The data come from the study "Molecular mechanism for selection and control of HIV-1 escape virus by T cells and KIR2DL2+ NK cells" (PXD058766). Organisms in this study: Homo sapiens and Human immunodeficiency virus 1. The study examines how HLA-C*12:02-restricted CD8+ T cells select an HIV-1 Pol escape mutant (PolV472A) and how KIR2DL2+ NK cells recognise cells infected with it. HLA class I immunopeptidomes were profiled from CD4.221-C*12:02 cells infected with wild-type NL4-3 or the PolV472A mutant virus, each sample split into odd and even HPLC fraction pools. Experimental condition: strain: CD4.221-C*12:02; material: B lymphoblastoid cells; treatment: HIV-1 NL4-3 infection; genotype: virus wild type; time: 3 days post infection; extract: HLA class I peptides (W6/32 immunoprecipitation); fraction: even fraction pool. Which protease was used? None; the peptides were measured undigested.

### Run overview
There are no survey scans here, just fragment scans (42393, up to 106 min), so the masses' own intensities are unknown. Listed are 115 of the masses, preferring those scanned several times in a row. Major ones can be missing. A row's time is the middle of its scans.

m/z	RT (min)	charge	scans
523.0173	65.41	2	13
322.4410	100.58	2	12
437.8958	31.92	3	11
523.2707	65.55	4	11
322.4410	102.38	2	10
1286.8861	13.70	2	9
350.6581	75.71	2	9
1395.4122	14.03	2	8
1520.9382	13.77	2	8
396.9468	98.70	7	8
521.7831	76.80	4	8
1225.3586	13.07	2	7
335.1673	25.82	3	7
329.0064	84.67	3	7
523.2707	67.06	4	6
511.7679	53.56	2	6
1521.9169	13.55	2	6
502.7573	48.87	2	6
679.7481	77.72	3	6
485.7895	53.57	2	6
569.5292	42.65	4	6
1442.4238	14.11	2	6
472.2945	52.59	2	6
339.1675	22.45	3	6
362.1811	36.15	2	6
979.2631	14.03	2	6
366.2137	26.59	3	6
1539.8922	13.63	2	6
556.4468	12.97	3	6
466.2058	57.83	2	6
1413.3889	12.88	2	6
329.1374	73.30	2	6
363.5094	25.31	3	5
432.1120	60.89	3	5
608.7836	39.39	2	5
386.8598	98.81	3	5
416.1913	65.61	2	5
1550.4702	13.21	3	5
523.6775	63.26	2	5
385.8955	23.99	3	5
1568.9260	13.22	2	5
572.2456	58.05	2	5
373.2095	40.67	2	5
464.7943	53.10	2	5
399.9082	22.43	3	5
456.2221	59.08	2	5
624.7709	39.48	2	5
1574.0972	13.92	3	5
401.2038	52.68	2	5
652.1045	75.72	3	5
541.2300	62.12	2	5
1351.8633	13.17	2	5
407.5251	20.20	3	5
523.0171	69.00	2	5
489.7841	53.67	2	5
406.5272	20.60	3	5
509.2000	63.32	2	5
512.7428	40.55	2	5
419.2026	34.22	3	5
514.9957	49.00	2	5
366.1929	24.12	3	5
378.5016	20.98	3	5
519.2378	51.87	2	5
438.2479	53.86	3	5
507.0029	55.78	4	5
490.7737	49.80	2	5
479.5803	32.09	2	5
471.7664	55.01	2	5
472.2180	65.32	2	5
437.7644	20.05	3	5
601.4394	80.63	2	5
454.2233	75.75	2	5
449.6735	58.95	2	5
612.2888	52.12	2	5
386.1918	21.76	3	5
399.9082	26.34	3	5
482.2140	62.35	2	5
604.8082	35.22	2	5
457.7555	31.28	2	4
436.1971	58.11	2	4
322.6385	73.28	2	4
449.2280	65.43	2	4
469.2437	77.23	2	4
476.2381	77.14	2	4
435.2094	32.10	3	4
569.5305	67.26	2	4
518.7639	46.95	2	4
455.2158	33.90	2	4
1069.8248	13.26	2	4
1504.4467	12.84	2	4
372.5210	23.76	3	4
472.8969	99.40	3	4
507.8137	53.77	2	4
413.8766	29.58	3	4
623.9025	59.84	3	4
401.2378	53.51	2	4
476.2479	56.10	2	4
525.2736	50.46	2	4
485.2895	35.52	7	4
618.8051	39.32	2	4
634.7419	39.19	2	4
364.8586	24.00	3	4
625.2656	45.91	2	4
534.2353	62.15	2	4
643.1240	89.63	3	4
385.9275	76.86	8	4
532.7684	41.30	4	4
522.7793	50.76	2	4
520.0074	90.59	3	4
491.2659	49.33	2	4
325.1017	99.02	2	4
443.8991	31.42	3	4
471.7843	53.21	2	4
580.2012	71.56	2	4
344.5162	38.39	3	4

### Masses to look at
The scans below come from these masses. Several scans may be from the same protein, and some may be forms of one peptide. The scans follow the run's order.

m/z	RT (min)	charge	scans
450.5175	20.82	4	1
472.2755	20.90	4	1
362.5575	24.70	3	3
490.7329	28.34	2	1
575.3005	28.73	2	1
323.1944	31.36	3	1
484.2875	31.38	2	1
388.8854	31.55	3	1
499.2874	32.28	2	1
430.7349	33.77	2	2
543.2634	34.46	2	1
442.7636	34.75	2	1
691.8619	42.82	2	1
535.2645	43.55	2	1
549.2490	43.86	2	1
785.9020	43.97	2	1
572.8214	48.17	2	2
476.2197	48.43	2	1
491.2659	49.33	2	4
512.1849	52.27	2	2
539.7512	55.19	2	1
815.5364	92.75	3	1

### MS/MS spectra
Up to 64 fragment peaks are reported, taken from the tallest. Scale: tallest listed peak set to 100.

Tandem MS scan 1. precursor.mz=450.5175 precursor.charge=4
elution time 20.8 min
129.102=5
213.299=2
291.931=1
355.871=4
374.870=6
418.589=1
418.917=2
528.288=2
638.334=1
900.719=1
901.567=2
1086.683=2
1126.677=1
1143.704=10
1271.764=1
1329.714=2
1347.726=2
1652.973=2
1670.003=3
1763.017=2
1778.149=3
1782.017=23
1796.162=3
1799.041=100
Candidate: [Acetyl]-SGRGKQGGKARAKAKTR (0.90)
From: Histone H2A type 1-B/E (H2AC4, P04908) (or a close relative)
Assignments: b5 at 528.288, b6-H2O at 638.334, y8 at 901.567, y10 at 1086.683, y11-NH3 at 1126.677, y11 at 1143.704, y12 at 1271.764, y16-NH3 at 1652.973, y16 at 1670.003, precursor at 1799.041

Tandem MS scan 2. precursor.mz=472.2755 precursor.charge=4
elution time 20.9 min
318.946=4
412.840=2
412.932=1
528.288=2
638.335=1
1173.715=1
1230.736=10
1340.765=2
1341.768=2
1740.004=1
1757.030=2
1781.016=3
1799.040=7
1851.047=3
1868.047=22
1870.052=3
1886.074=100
Compared with scan 1, the neutral mass is about 87.03 Da heavier. Recurring here: that scan's b5. Shifted by that mass: that scan's y10 to 1173.715 (y11 here), y11 to 1230.736 (y12 here), y16 to 1757.030 (y17 here).
Candidate: [Acetyl]-SGRGKQGGKARAKAKTRS (0.90)
From: Histone H2A type 1-B/E (H2AC4, P04908) (or a close relative)
Assignments: b5 at 528.288, b6-H2O at 638.335, y11 at 1173.715, y12 at 1230.736, y13-NH3 at 1341.768, y17-NH3 at 1740.004, y17 at 1757.030, b17 at 1781.016, precursor at 1886.074

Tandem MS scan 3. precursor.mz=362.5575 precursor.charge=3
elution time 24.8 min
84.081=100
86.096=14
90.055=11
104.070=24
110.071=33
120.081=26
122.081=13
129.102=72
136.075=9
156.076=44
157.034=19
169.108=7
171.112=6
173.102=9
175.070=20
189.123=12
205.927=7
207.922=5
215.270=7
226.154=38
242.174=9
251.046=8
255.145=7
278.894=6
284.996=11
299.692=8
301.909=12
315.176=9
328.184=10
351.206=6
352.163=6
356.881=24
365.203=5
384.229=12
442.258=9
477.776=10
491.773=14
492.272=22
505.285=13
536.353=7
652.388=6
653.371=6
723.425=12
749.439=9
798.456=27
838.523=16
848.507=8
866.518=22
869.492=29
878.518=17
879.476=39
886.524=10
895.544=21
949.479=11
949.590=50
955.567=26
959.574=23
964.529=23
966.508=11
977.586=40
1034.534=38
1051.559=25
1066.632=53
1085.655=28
Candidate: KAKGPVHIVH (0.90)
From: ER membrane protein complex subunit 1 (EMC1, Q8N766)
Assignments: K-NH3 immonium at 84.081, L/I immonium at 86.096, H immonium at 110.071, y1 at 156.076, y2 at 255.145, y6++ at 351.206, precursor-NH3+++ at 356.881, y4 at 505.285, y8-NH3 at 869.492, y8 at 886.524, precursor at 1085.655

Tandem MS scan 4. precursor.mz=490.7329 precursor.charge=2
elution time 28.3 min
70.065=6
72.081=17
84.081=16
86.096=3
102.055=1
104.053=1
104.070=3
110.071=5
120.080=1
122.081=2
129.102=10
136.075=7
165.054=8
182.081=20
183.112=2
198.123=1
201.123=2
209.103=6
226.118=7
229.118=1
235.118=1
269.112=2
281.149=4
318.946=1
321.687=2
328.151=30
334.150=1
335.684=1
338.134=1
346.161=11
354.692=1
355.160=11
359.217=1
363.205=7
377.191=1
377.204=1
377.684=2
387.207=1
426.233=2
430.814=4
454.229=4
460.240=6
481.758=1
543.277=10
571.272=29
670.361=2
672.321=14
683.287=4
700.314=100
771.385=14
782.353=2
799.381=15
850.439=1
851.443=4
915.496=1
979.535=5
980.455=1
Candidate: HAHPQEVY (0.85) / none of these (0.15)
From: Zinc transporter ZIP6 (SLC39A6, Q13433)
Assignments: P immonium at 70.065, V immonium at 72.081, E immonium at 102.055, H immonium at 110.071, Y immonium at 136.075, y1 at 182.081, int. PQ-CO at 198.123, int. EV-CO at 201.123, b2 at 209.103, int. PQ at 226.118, int. EV at 229.118, int. HP at 235.118, y2 at 281.149, b3-H2O at 328.151, b3 at 346.161, int. PQE at 355.160, int. PQEV at 454.229, a5 at 543.277, b5 at 571.272, a6 at 672.321, b6-NH3 at 683.287, b6 at 700.314, a7 at 771.385, b7-NH3 at 782.353, b7 at 799.381, precursor at 980.455

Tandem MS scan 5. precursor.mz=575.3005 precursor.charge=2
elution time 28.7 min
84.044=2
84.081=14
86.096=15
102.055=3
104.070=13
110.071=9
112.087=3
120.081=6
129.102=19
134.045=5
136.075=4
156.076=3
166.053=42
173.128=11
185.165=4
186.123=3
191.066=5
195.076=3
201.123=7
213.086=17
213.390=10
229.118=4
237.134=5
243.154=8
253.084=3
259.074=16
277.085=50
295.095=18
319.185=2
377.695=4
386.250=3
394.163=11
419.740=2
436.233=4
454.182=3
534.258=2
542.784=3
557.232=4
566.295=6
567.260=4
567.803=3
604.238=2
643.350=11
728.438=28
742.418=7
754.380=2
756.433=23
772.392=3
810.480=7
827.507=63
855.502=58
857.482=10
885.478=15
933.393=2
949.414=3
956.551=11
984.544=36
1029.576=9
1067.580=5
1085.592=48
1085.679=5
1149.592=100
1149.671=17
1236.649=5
Candidate: RTKEQIVEM[Oxidation] (0.99)
From: SCAN domain-containing protein 1 (SCAND1, P57086)
Assignments: E-H2O immonium at 84.044, K-NH3 immonium at 84.081, L/I immonium at 86.096, E immonium at 102.055, R-NH3 immonium at 112.087, y1 at 166.053, y2-H2O at 277.085, y2 at 295.095, b3 at 386.250, y3 at 394.163, b7-NH3++ at 419.740, precursor-H2O++ at 566.295, b5 at 643.350, a6 at 728.438, b6 at 756.433, a7 at 827.507, b7 at 855.502, a8 at 956.551, b8 at 984.544, precursor at 1149.592

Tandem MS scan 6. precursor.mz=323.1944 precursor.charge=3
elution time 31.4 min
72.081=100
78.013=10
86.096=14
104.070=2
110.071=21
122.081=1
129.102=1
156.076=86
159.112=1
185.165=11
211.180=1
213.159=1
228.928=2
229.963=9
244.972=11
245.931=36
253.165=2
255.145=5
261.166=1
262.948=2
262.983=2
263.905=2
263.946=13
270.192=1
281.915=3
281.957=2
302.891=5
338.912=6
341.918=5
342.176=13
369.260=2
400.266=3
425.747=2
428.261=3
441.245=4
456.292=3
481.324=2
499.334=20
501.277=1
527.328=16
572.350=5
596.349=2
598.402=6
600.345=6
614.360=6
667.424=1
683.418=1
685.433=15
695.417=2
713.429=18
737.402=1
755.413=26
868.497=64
Candidate: VIRSAVSVH (0.99)
From: ATP synthase peripheral stalk subunit F6, mitochondrial (ATP5PF, P18859)
Assignments: V immonium at 72.081, L/I immonium at 86.096, H immonium at 110.071, y1 at 156.076, a2 at 185.165, b2 at 213.159, y2 at 255.145, int. IR at 270.192, y3 at 342.176, b3 at 369.260, y8-H2O++ at 425.747, int. IRSA at 428.261, y4 at 441.245, b4 at 456.292, a5 at 499.334, b5 at 527.328, a7 at 685.433, b7-H2O at 695.417, b7 at 713.429, y7-H2O at 737.402, y7 at 755.413, y8 at 868.497

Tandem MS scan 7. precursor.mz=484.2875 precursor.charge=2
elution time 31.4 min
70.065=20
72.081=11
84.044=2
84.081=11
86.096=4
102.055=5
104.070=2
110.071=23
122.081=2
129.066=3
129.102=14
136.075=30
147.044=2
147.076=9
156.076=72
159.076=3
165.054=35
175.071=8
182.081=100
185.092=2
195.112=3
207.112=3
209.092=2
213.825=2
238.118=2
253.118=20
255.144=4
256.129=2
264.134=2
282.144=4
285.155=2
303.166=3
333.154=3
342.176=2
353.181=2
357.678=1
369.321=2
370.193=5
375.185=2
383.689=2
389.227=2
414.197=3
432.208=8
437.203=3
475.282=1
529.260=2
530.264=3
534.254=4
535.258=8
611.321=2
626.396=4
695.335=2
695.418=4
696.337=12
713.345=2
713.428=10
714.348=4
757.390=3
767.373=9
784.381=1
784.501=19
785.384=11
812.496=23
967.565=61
Same neutral mass as scan 6, at another charge and at about the same time. The peaks in common include scan 6's b7, y1, y2 and y3.
Candidate: VIRSAVSVH (0.90)
From: ATP synthase peripheral stalk subunit F6, mitochondrial (ATP5PF, P18859)
Assignments: V immonium at 72.081, L/I immonium at 86.096, H immonium at 110.071, y1 at 156.076, y2 at 255.144, y3 at 342.176, precursor-H2O++ at 475.282, b6 at 626.396, b7-H2O at 695.418, b7 at 713.428, a8 at 784.501, b8 at 812.496, precursor at 967.565

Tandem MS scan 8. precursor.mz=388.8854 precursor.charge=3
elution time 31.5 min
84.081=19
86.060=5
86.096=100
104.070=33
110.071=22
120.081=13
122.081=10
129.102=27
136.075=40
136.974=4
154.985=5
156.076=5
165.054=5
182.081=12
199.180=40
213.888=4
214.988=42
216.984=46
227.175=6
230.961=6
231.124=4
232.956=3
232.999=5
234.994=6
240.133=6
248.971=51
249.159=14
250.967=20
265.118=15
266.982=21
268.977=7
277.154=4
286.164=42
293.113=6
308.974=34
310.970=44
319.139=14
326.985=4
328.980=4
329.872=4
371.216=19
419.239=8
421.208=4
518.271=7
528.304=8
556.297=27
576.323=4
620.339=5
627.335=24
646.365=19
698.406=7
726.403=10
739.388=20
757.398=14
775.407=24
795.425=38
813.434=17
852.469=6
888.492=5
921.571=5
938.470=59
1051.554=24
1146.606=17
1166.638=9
Candidate: LIYEKAKHY (0.99)
From: Large ribosomal subunit protein uL30 (RPL7, P18124)
Assignments: K-NH3 immonium at 84.081, L/I immonium at 86.096, H immonium at 110.071, Y immonium at 136.075, y1 at 182.081, a2 at 199.180, b2 at 227.175, y2 at 319.139, int. YEK at 421.208, y4 at 518.271, y5 at 646.365, y6-H2O at 757.398, y6 at 775.407, y7 at 938.470, y8 at 1051.554

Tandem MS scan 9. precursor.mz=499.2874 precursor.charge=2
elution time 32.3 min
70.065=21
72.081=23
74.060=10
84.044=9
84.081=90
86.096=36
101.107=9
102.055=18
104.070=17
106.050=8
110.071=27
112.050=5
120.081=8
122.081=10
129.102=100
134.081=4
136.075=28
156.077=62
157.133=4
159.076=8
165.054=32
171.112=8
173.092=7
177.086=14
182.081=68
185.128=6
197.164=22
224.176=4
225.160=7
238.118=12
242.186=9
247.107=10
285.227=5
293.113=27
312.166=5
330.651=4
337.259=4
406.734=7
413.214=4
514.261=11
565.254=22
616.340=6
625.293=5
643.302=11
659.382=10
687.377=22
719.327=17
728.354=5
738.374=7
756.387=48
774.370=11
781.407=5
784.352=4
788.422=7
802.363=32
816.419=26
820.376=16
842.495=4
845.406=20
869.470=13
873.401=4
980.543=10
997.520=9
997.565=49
Candidate: KIIETTGVH (0.99)
From: WASH complex subunit 4 (WASHC4, Q2M389)
Assignments: V immonium at 72.081, T immonium at 74.060, E-H2O immonium at 84.044, K-NH3 immonium at 84.081, L/I immonium at 86.096, a1 at 101.107, E immonium at 102.055, H immonium at 110.071, y1 at 156.077, b2-H2O at 224.176, b2-NH3 at 225.160, b2 at 242.186, y3 at 312.166, b3-H2O at 337.259, y4 at 413.214, y5 at 514.261, y6-H2O at 625.293, y6 at 643.302, y7-H2O at 738.374, y7 at 756.387, b8 at 842.495, y8 at 869.470, precursor at 997.565

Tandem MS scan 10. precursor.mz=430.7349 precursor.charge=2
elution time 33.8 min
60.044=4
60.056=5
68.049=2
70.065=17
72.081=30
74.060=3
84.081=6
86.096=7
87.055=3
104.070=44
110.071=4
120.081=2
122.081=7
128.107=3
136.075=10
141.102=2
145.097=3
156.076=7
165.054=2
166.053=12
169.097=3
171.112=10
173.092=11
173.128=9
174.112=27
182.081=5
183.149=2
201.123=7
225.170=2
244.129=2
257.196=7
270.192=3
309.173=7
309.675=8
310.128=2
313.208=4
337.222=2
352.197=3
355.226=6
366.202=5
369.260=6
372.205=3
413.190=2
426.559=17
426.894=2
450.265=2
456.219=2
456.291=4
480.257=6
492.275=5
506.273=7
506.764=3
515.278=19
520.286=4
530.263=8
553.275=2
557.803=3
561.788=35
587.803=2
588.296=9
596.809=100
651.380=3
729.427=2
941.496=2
Candidate: TAAPPAPVH (0.90)
From: Neurogenic locus notch homolog protein 2 (NOTCH2, Q04721)
Assignments: P immonium at 70.065, V immonium at 72.081, a1 at 74.060, H immonium at 110.071, a2 at 145.097, y1 at 156.076, b2 at 173.092, b3 at 244.129, y6++ at 309.173, y3 at 352.197, y5 at 520.286

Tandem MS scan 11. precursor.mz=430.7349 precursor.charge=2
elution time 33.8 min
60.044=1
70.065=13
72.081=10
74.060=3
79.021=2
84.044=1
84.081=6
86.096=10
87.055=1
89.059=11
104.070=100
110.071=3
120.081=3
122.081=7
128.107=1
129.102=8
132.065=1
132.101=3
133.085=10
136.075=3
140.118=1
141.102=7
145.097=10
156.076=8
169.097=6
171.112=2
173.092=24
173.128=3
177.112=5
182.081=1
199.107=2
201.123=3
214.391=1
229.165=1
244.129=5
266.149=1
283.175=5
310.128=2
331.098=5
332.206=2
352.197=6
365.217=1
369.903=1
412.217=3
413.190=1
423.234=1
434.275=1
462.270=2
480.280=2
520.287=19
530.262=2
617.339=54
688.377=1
Same precursor as scan 10 and at about the same time. Recurring here: scan 10's b2, b3, y1, y3 and y5.
Candidate: TAAPPAPVH (0.99)
From: Neurogenic locus notch homolog protein 2 (NOTCH2, Q04721)
Assignments: P immonium at 70.065, V immonium at 72.081, a1 at 74.060, H immonium at 110.071, int. AP-CO at 141.102, a2 at 145.097, y1 at 156.076, int. AP at 169.097, b2 at 173.092, b3 at 244.129, int. APP at 266.149, y3 at 352.197, int. PAPV at 365.217, y4 at 423.234, int. PPAPV at 462.270, y5 at 520.287, y6 at 617.339, y7 at 688.377

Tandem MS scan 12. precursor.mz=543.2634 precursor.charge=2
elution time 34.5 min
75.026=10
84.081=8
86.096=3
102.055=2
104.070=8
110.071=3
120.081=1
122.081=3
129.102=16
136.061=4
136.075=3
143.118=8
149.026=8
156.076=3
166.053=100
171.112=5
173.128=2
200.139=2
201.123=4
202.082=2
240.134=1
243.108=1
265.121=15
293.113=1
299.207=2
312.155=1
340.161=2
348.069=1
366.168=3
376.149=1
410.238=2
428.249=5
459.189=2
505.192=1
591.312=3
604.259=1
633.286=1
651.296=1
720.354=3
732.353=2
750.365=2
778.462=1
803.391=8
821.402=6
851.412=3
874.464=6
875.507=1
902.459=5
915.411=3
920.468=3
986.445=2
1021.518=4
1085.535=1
Candidate: VAKEYETVM[Oxidation] (0.99)
From: Cleavage stimulation factor subunit 3 (CSTF3, Q12996)
Assignments: K-NH3 immonium at 84.081, E immonium at 102.055, Y immonium at 136.075, a2 at 143.118, y1 at 166.053, b2 at 171.112, int. AK at 200.139, y2-CH4SO at 201.123, y2 at 265.121, int. EY at 293.113, b3 at 299.207, y3 at 366.168, b4-H2O at 410.238, b4 at 428.249, b5 at 591.312, b6 at 720.354, b7-H2O at 803.391, b7 at 821.402, y7-CH4SO at 851.412, b8-H2O at 902.459, y7 at 915.411, b8 at 920.468, y8 at 986.445

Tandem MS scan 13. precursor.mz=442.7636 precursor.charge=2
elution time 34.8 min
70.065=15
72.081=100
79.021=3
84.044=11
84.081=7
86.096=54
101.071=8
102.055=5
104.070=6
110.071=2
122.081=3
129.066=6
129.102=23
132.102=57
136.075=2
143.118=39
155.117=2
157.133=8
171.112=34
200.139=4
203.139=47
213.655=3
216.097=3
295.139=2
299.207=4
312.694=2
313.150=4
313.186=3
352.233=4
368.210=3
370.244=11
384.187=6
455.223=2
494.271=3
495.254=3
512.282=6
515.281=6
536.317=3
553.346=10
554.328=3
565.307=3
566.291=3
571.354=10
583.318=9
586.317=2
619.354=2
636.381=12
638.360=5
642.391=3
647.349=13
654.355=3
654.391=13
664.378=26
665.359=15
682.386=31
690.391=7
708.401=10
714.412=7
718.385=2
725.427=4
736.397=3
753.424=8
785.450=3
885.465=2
Candidate: VAKAPSQAL (0.99)
From: YTH domain-containing family protein 2 (YTHDF2, Q9Y5A9)
Assignments: P immonium at 70.065, V immonium at 72.081, Q-NH3 immonium at 84.044, K-NH3 immonium at 84.081, L/I immonium at 86.096, Q immonium at 101.071, y1 at 132.102, a2 at 143.118, b2 at 171.112, int. AK at 200.139, y2 at 203.139, int. SQ at 216.097, int. PSQ-H2O at 295.139, b3 at 299.207, int. PSQ at 313.150, y3-H2O at 313.186, b4-H2O at 352.233, b8-H2O++ at 368.210, b4 at 370.244, int. APSQ at 384.187, y5 at 515.281, b6-H2O at 536.317, b6 at 554.328, y6 at 586.317, a7 at 654.391, b7-H2O at 664.378, b7-NH3 at 665.359, b7 at 682.386, y7 at 714.412, a8 at 725.427, b8-NH3 at 736.397, b8 at 753.424, y8 at 785.450

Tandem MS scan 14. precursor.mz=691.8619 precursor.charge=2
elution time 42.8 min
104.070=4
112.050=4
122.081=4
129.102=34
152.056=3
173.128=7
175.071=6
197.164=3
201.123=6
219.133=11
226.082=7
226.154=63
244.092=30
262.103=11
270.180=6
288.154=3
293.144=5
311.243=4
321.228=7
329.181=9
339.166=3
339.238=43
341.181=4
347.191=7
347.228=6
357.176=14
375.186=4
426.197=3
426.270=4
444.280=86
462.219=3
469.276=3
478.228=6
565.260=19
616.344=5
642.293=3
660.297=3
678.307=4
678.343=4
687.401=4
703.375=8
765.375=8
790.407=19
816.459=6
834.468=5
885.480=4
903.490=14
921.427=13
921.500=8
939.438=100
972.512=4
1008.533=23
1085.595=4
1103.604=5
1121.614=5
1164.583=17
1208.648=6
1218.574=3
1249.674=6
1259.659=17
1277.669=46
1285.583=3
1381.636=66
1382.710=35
Candidate: SSSISSFKDPKIS (0.99)
From: Plastin-2 (LCP1, P13796)
Assignments: b2 at 175.071, y2-H2O at 201.123, y2 at 219.133, int. PK at 226.154, b3-H2O at 244.092, b3 at 262.103, int. SSI at 288.154, int. PKI at 339.238, int. KDP at 341.181, a4 at 347.191, y3 at 347.228, b4-H2O at 357.176, b4 at 375.186, y4-H2O at 426.270, y4 at 444.280, b5 at 462.219, int. KDPK at 469.276, int. SFKD at 478.228, b7-H2O at 678.307, y6 at 687.401, y7-H2O at 816.459, y7 at 834.468, y8-H2O at 903.490, b9-H2O at 921.427, y8 at 921.500, b9 at 939.438, y9 at 1008.533, y10-H2O at 1103.604, y10 at 1121.614, b11 at 1164.583, y11 at 1208.648, a12 at 1249.674, b12-H2O at 1259.659, b12 at 1277.669, precursor at 1382.710

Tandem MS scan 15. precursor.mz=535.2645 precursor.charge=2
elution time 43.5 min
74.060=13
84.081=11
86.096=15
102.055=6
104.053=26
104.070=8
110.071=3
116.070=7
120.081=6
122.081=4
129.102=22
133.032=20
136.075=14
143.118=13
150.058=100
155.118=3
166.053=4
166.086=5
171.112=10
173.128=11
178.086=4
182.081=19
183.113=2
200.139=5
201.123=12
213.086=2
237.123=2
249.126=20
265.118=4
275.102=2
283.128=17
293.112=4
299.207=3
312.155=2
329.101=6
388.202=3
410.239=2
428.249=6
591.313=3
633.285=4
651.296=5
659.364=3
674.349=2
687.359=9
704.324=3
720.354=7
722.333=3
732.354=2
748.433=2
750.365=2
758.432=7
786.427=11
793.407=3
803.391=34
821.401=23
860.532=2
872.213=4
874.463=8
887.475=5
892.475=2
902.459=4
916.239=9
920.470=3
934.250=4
Compared with scan 12, the neutral mass is about 16.00 Da lighter. Recurring here: that scan's b2, b3, b4, b5, b6, b7 and b8. Moved by the same mass: scan 12's y1 to 150.058, y2 to 249.126.
Candidate: VAKEYETVM (0.99)
From: Cleavage stimulation factor subunit 3 (CSTF3, Q12996)
Assignments: T immonium at 74.060, K-NH3 immonium at 84.081, E immonium at 102.055, M immonium at 104.053, Y immonium at 136.075, a2 at 143.118, y1 at 150.058, b2 at 171.112, int. TV-CO at 173.128, int. TV-H2O at 183.113, int. AK at 200.139, int. TV at 201.123, y2 at 249.126, int. EY-CO at 265.118, int. EY-H2O at 275.102, int. EY at 293.112, b3 at 299.207, b4-H2O at 410.239, b4 at 428.249, b5 at 591.313, b6 at 720.354, a7 at 793.407, b7-H2O at 803.391, b7 at 821.401, a8 at 892.475, b8-H2O at 902.459, b8 at 920.470

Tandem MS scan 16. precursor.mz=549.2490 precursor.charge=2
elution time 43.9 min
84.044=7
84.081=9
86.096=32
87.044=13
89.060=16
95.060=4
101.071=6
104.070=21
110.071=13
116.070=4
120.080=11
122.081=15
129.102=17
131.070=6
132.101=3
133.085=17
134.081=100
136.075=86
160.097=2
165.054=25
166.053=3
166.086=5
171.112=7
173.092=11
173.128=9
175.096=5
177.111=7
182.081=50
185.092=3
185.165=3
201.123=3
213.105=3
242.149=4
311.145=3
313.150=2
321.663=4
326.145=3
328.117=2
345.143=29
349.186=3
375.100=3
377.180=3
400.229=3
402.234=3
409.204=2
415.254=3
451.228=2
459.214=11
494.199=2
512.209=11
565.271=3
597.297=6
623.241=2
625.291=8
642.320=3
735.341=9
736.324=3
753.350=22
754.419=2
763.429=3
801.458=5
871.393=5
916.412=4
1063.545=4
Candidate: TSHGELQYY (0.99)
From: U5 small nuclear ribonucleoprotein 200 kDa helicase (SNRNP200, O75643)
Assignments: E-H2O immonium at 84.044, L/I immonium at 86.096, Q immonium at 101.071, H immonium at 110.071, Y immonium at 136.075, y1 at 182.081, int. LQ at 242.149, b6++ at 313.150, b3 at 326.145, y2 at 345.143, b7++ at 377.180, b5-H2O at 494.199, b5 at 512.209, a6 at 597.297, b6 at 625.291, b7-H2O at 735.341, b7-NH3 at 736.324, b7 at 753.350, b8 at 916.412

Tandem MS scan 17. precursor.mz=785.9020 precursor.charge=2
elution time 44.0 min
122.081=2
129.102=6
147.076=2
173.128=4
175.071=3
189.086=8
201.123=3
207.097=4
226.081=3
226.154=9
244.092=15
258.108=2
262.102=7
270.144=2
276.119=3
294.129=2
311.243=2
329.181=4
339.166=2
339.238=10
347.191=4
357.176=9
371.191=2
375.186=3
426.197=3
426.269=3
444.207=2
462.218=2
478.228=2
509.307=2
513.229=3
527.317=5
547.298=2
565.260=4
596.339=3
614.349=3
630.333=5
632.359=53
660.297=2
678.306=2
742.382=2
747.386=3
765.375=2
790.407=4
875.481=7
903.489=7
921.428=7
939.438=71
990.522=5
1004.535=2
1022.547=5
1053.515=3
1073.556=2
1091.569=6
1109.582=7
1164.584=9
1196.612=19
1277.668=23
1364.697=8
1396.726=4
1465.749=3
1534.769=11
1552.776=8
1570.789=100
Relative to scan 14, this peptide measures about 188.08 Da heavier. Shared peaks include that scan's b2, b3, b4, b5, b9, b11 and b12. Moved by the same mass: scan 14's y4 to 632.359 (y6 here), y6 to 875.481 (y8 here), y7 to 1022.547 (y9 here), y8 to 1109.582 (y10 here), y9 to 1196.612 (y11 here).
Candidate: SSSISSFKDPKISTS (0.99)
From: Plastin-2 (LCP1, P13796)
Assignments: a2 at 147.076, int. SI-CO at 173.128, b2 at 175.071, y2-H2O at 189.086, int. SI at 201.123, y2 at 207.097, int. PK at 226.154, b3-H2O at 244.092, b3 at 262.102, y3-H2O at 276.119, y3 at 294.129, int. PKI at 339.238, a4 at 347.191, b4-H2O at 357.176, b4 at 375.186, int. PKIS at 426.269, b5-H2O at 444.207, b5 at 462.218, int. SFKD at 478.228, int. PKIST at 527.317, y6-H2O at 614.349, b12-H2O++ at 630.333, y6 at 632.359, b7-H2O at 678.306, y14++ at 742.382, y7 at 747.386, y8 at 875.481, b9-H2O at 921.428, b9 at 939.438, y9-H2O at 1004.535, y9 at 1022.547, y10-H2O at 1091.569, y10 at 1109.582, b11 at 1164.584, y11 at 1196.612, b12 at 1277.668, b13 at 1364.697, y13 at 1396.726, b14 at 1465.749, precursor at 1570.789

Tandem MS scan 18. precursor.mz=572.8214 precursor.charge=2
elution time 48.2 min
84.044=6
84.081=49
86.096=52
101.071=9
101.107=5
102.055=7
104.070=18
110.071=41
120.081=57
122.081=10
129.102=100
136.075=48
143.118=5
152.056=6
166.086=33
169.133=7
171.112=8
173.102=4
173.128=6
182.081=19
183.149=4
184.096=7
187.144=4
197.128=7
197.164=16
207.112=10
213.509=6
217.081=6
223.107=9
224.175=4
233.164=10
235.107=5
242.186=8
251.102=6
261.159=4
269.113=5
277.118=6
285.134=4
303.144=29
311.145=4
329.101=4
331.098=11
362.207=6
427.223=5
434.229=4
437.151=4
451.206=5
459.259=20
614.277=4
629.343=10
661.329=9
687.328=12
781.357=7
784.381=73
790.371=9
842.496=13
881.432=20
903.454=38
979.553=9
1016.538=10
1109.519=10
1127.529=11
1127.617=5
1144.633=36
Compared with scan 9, the neutral mass is about 147.07 Da heavier. Recurring here: that scan's b2 and b8. Moved by the same mass: scan 9's y1 to 303.144 (y2 here), y5 to 661.329 (y6 here), y6 to 790.371 (y7 here), y7 to 903.454 (y8 here), y8 to 1016.538 (y9 here).
Candidate: KIIETTGVHF (0.99)
From: WASH complex subunit 4 (WASHC4, Q2M389)
Assignments: E-H2O immonium at 84.044, K-NH3 immonium at 84.081, L/I immonium at 86.096, a1 at 101.107, E immonium at 102.055, H immonium at 110.071, F immonium at 120.081, y1 at 166.086, b2-H2O at 224.175, b2 at 242.186, y2-H2O at 285.134, y2 at 303.144, y6 at 661.329, y7 at 790.371, b8 at 842.496, y8 at 903.454, b9 at 979.553, y9 at 1016.538, precursor at 1144.633

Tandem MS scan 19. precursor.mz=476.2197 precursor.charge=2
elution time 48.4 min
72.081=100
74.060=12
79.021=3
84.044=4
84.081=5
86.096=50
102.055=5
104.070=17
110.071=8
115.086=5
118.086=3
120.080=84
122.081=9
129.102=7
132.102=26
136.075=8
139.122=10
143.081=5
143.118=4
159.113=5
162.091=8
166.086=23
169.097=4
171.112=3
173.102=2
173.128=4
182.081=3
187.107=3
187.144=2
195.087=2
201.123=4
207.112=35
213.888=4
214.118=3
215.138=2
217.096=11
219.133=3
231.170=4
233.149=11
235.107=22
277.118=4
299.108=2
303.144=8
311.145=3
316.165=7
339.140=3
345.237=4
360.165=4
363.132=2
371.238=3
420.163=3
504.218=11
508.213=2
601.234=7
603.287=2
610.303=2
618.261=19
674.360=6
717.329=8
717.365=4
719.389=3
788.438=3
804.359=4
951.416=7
Candidate: FSVNGSGHF (0.99)
From: YTH domain-containing family protein 2 (YTHDF2, Q9Y5A9) (or a close relative)
Assignments: V immonium at 72.081, H immonium at 110.071, F immonium at 120.080, int. SV-CO at 159.113, y1 at 166.086, int. SV-H2O at 169.097, int. SV at 187.107, int. GH at 195.087, a2 at 207.112, int. VN at 214.118, b2-H2O at 217.096, b2 at 235.107, y2 at 303.144, b3-H2O at 316.165, int. GSGH at 339.140, y3 at 360.165, y5 at 504.218, y6-NH3 at 601.234, y6 at 618.261, y7 at 717.329, y8 at 804.359

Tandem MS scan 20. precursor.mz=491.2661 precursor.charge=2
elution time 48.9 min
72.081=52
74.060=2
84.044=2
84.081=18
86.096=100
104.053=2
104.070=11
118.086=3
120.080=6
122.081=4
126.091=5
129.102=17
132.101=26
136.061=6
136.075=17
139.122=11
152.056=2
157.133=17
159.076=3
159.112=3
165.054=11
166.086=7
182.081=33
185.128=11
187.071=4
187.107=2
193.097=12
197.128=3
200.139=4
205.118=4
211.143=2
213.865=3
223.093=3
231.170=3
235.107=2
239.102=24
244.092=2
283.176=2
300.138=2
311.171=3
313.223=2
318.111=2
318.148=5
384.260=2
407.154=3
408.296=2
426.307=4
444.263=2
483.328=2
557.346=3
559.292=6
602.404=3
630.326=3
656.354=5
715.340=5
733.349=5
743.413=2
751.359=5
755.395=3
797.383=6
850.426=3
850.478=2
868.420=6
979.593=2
Candidate: KAFTESSVL (0.85) / none of these (0.15)
From: Zinc finger protein 596 (ZNF596, Q8TC21)
Assignments: V immonium at 72.081, T immonium at 74.060, E-H2O immonium at 84.044, K-NH3 immonium at 84.081, L/I immonium at 86.096, F immonium at 120.080, y1 at 132.101, b2 at 200.139, y2 at 231.170, b7-H2O at 733.349, b7 at 751.359, b8 at 850.426

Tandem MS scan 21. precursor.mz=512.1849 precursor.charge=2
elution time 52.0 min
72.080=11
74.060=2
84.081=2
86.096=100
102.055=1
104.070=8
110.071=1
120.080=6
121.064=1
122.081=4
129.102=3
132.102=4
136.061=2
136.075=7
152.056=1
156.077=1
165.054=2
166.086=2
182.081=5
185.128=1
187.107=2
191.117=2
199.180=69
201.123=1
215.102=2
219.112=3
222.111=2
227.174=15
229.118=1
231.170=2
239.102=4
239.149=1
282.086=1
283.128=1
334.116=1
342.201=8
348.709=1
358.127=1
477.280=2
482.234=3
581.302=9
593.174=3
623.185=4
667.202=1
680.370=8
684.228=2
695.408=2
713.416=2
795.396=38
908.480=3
Candidate: no reliable match

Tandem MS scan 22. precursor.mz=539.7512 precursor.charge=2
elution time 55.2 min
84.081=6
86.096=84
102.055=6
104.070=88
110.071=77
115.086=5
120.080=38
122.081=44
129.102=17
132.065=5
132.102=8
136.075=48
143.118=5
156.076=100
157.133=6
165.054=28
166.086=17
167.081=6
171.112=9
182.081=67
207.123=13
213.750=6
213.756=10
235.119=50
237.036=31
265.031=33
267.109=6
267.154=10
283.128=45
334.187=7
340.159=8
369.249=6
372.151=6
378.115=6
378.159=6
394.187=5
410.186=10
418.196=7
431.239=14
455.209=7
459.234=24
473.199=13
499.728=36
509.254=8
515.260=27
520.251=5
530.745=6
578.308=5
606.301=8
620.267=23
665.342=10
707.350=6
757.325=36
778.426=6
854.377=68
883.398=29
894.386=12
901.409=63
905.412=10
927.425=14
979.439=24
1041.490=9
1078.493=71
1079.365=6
Candidate: [Gln->pyro-Glu]-QLPHFTSEH (0.99)
From: U5 small nuclear ribonucleoprotein 200 kDa helicase (SNRNP200, O75643)
Assignments: L/I immonium at 86.096, E immonium at 102.055, H immonium at 110.071, F immonium at 120.080, y1 at 156.076, y2-H2O at 267.109, y3 at 372.151, a4 at 431.239, b4 at 459.234, y4 at 473.199, precursor-H2O++ at 530.745, a5 at 578.308, b5 at 606.301, y5 at 620.267, b6 at 707.350, y6 at 757.325, y7 at 854.377, b8-H2O at 905.412, precursor at 1078.493

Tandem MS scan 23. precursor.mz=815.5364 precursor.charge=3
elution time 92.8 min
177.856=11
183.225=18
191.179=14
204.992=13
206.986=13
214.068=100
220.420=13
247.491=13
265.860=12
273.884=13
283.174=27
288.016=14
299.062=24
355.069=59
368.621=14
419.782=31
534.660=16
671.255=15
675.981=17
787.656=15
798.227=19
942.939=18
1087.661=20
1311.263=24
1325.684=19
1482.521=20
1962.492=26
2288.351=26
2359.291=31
Candidate: unidentified

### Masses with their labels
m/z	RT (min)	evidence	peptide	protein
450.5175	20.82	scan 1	[Acetyl]-SGRGKQGGKARAKAKTR	H2AC4 (or a close relative)
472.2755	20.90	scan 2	[Acetyl]-SGRGKQGGKARAKAKTRS	H2AC4 (or a close relative)
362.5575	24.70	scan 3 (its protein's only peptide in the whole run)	KAKGPVHIVH	EMC1 (rests on one peptide)
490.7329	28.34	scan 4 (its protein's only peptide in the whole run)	HAHPQEVY	SLC39A6 (rests on one peptide)
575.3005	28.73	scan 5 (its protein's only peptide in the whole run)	RTKEQIVEM[Oxidation]	SCAND1 (rests on one peptide)
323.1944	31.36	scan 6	VIRSAVSVH	ATP5PF
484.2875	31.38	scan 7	VIRSAVSVH	ATP5PF
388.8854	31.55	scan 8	LIYEKAKHY	RPL7
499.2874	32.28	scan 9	KIIETTGVH	WASHC4
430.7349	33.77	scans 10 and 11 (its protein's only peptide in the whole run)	TAAPPAPVH	NOTCH2 (rests on one peptide)
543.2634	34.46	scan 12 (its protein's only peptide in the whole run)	VAKEYETVM[Oxidation]	CSTF3 (rests on one peptide)
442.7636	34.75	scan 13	VAKAPSQAL	YTHDF2
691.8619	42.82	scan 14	SSSISSFKDPKIS	LCP1
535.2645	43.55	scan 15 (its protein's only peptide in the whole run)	VAKEYETVM	CSTF3 (rests on one peptide)
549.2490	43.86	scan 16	TSHGELQYY	SNRNP200
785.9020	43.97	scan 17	SSSISSFKDPKISTS	LCP1
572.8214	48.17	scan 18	KIIETTGVHF	WASHC4
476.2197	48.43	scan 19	FSVNGSGHF	YTHDF2 (or a close relative)
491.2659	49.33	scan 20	KAFTESSVL	ZNF596
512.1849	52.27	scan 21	no label	-
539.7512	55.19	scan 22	[Gln->pyro-Glu]-QLPHFTSEH	SNRNP200
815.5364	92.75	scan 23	no label	-

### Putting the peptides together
- Scans 1 and 2: 2 peptides of Histone H2A type 1-B/E (H2AC4, P04908). These scans cover residues 2-19 of its 130 residues. Each could also come from a close relative.
- Scans 9 and 18: 2 peptides of WASH complex subunit 4 (WASHC4, Q2M389). These scans cover residues 177-186 of its 1173 residues.
- Scans 13 and 19: 2 peptides of YTH domain-containing family protein 2 (YTHDF2, Q9Y5A9). These scans cover residues 284-292 and 459-467 of its 579 residues. 1 of the peptides could also come from a close relative.
- Scans 14 and 17: 2 peptides of Plastin-2 (LCP1, P13796). These scans cover residues 535-549 of its 627 residues.
- Scans 16 and 22: 2 peptides of U5 small nuclear ribonucleoprotein 200 kDa helicase (SNRNP200, O75643). These scans cover residues 871-879 and 1962-1970 of its 2136 residues.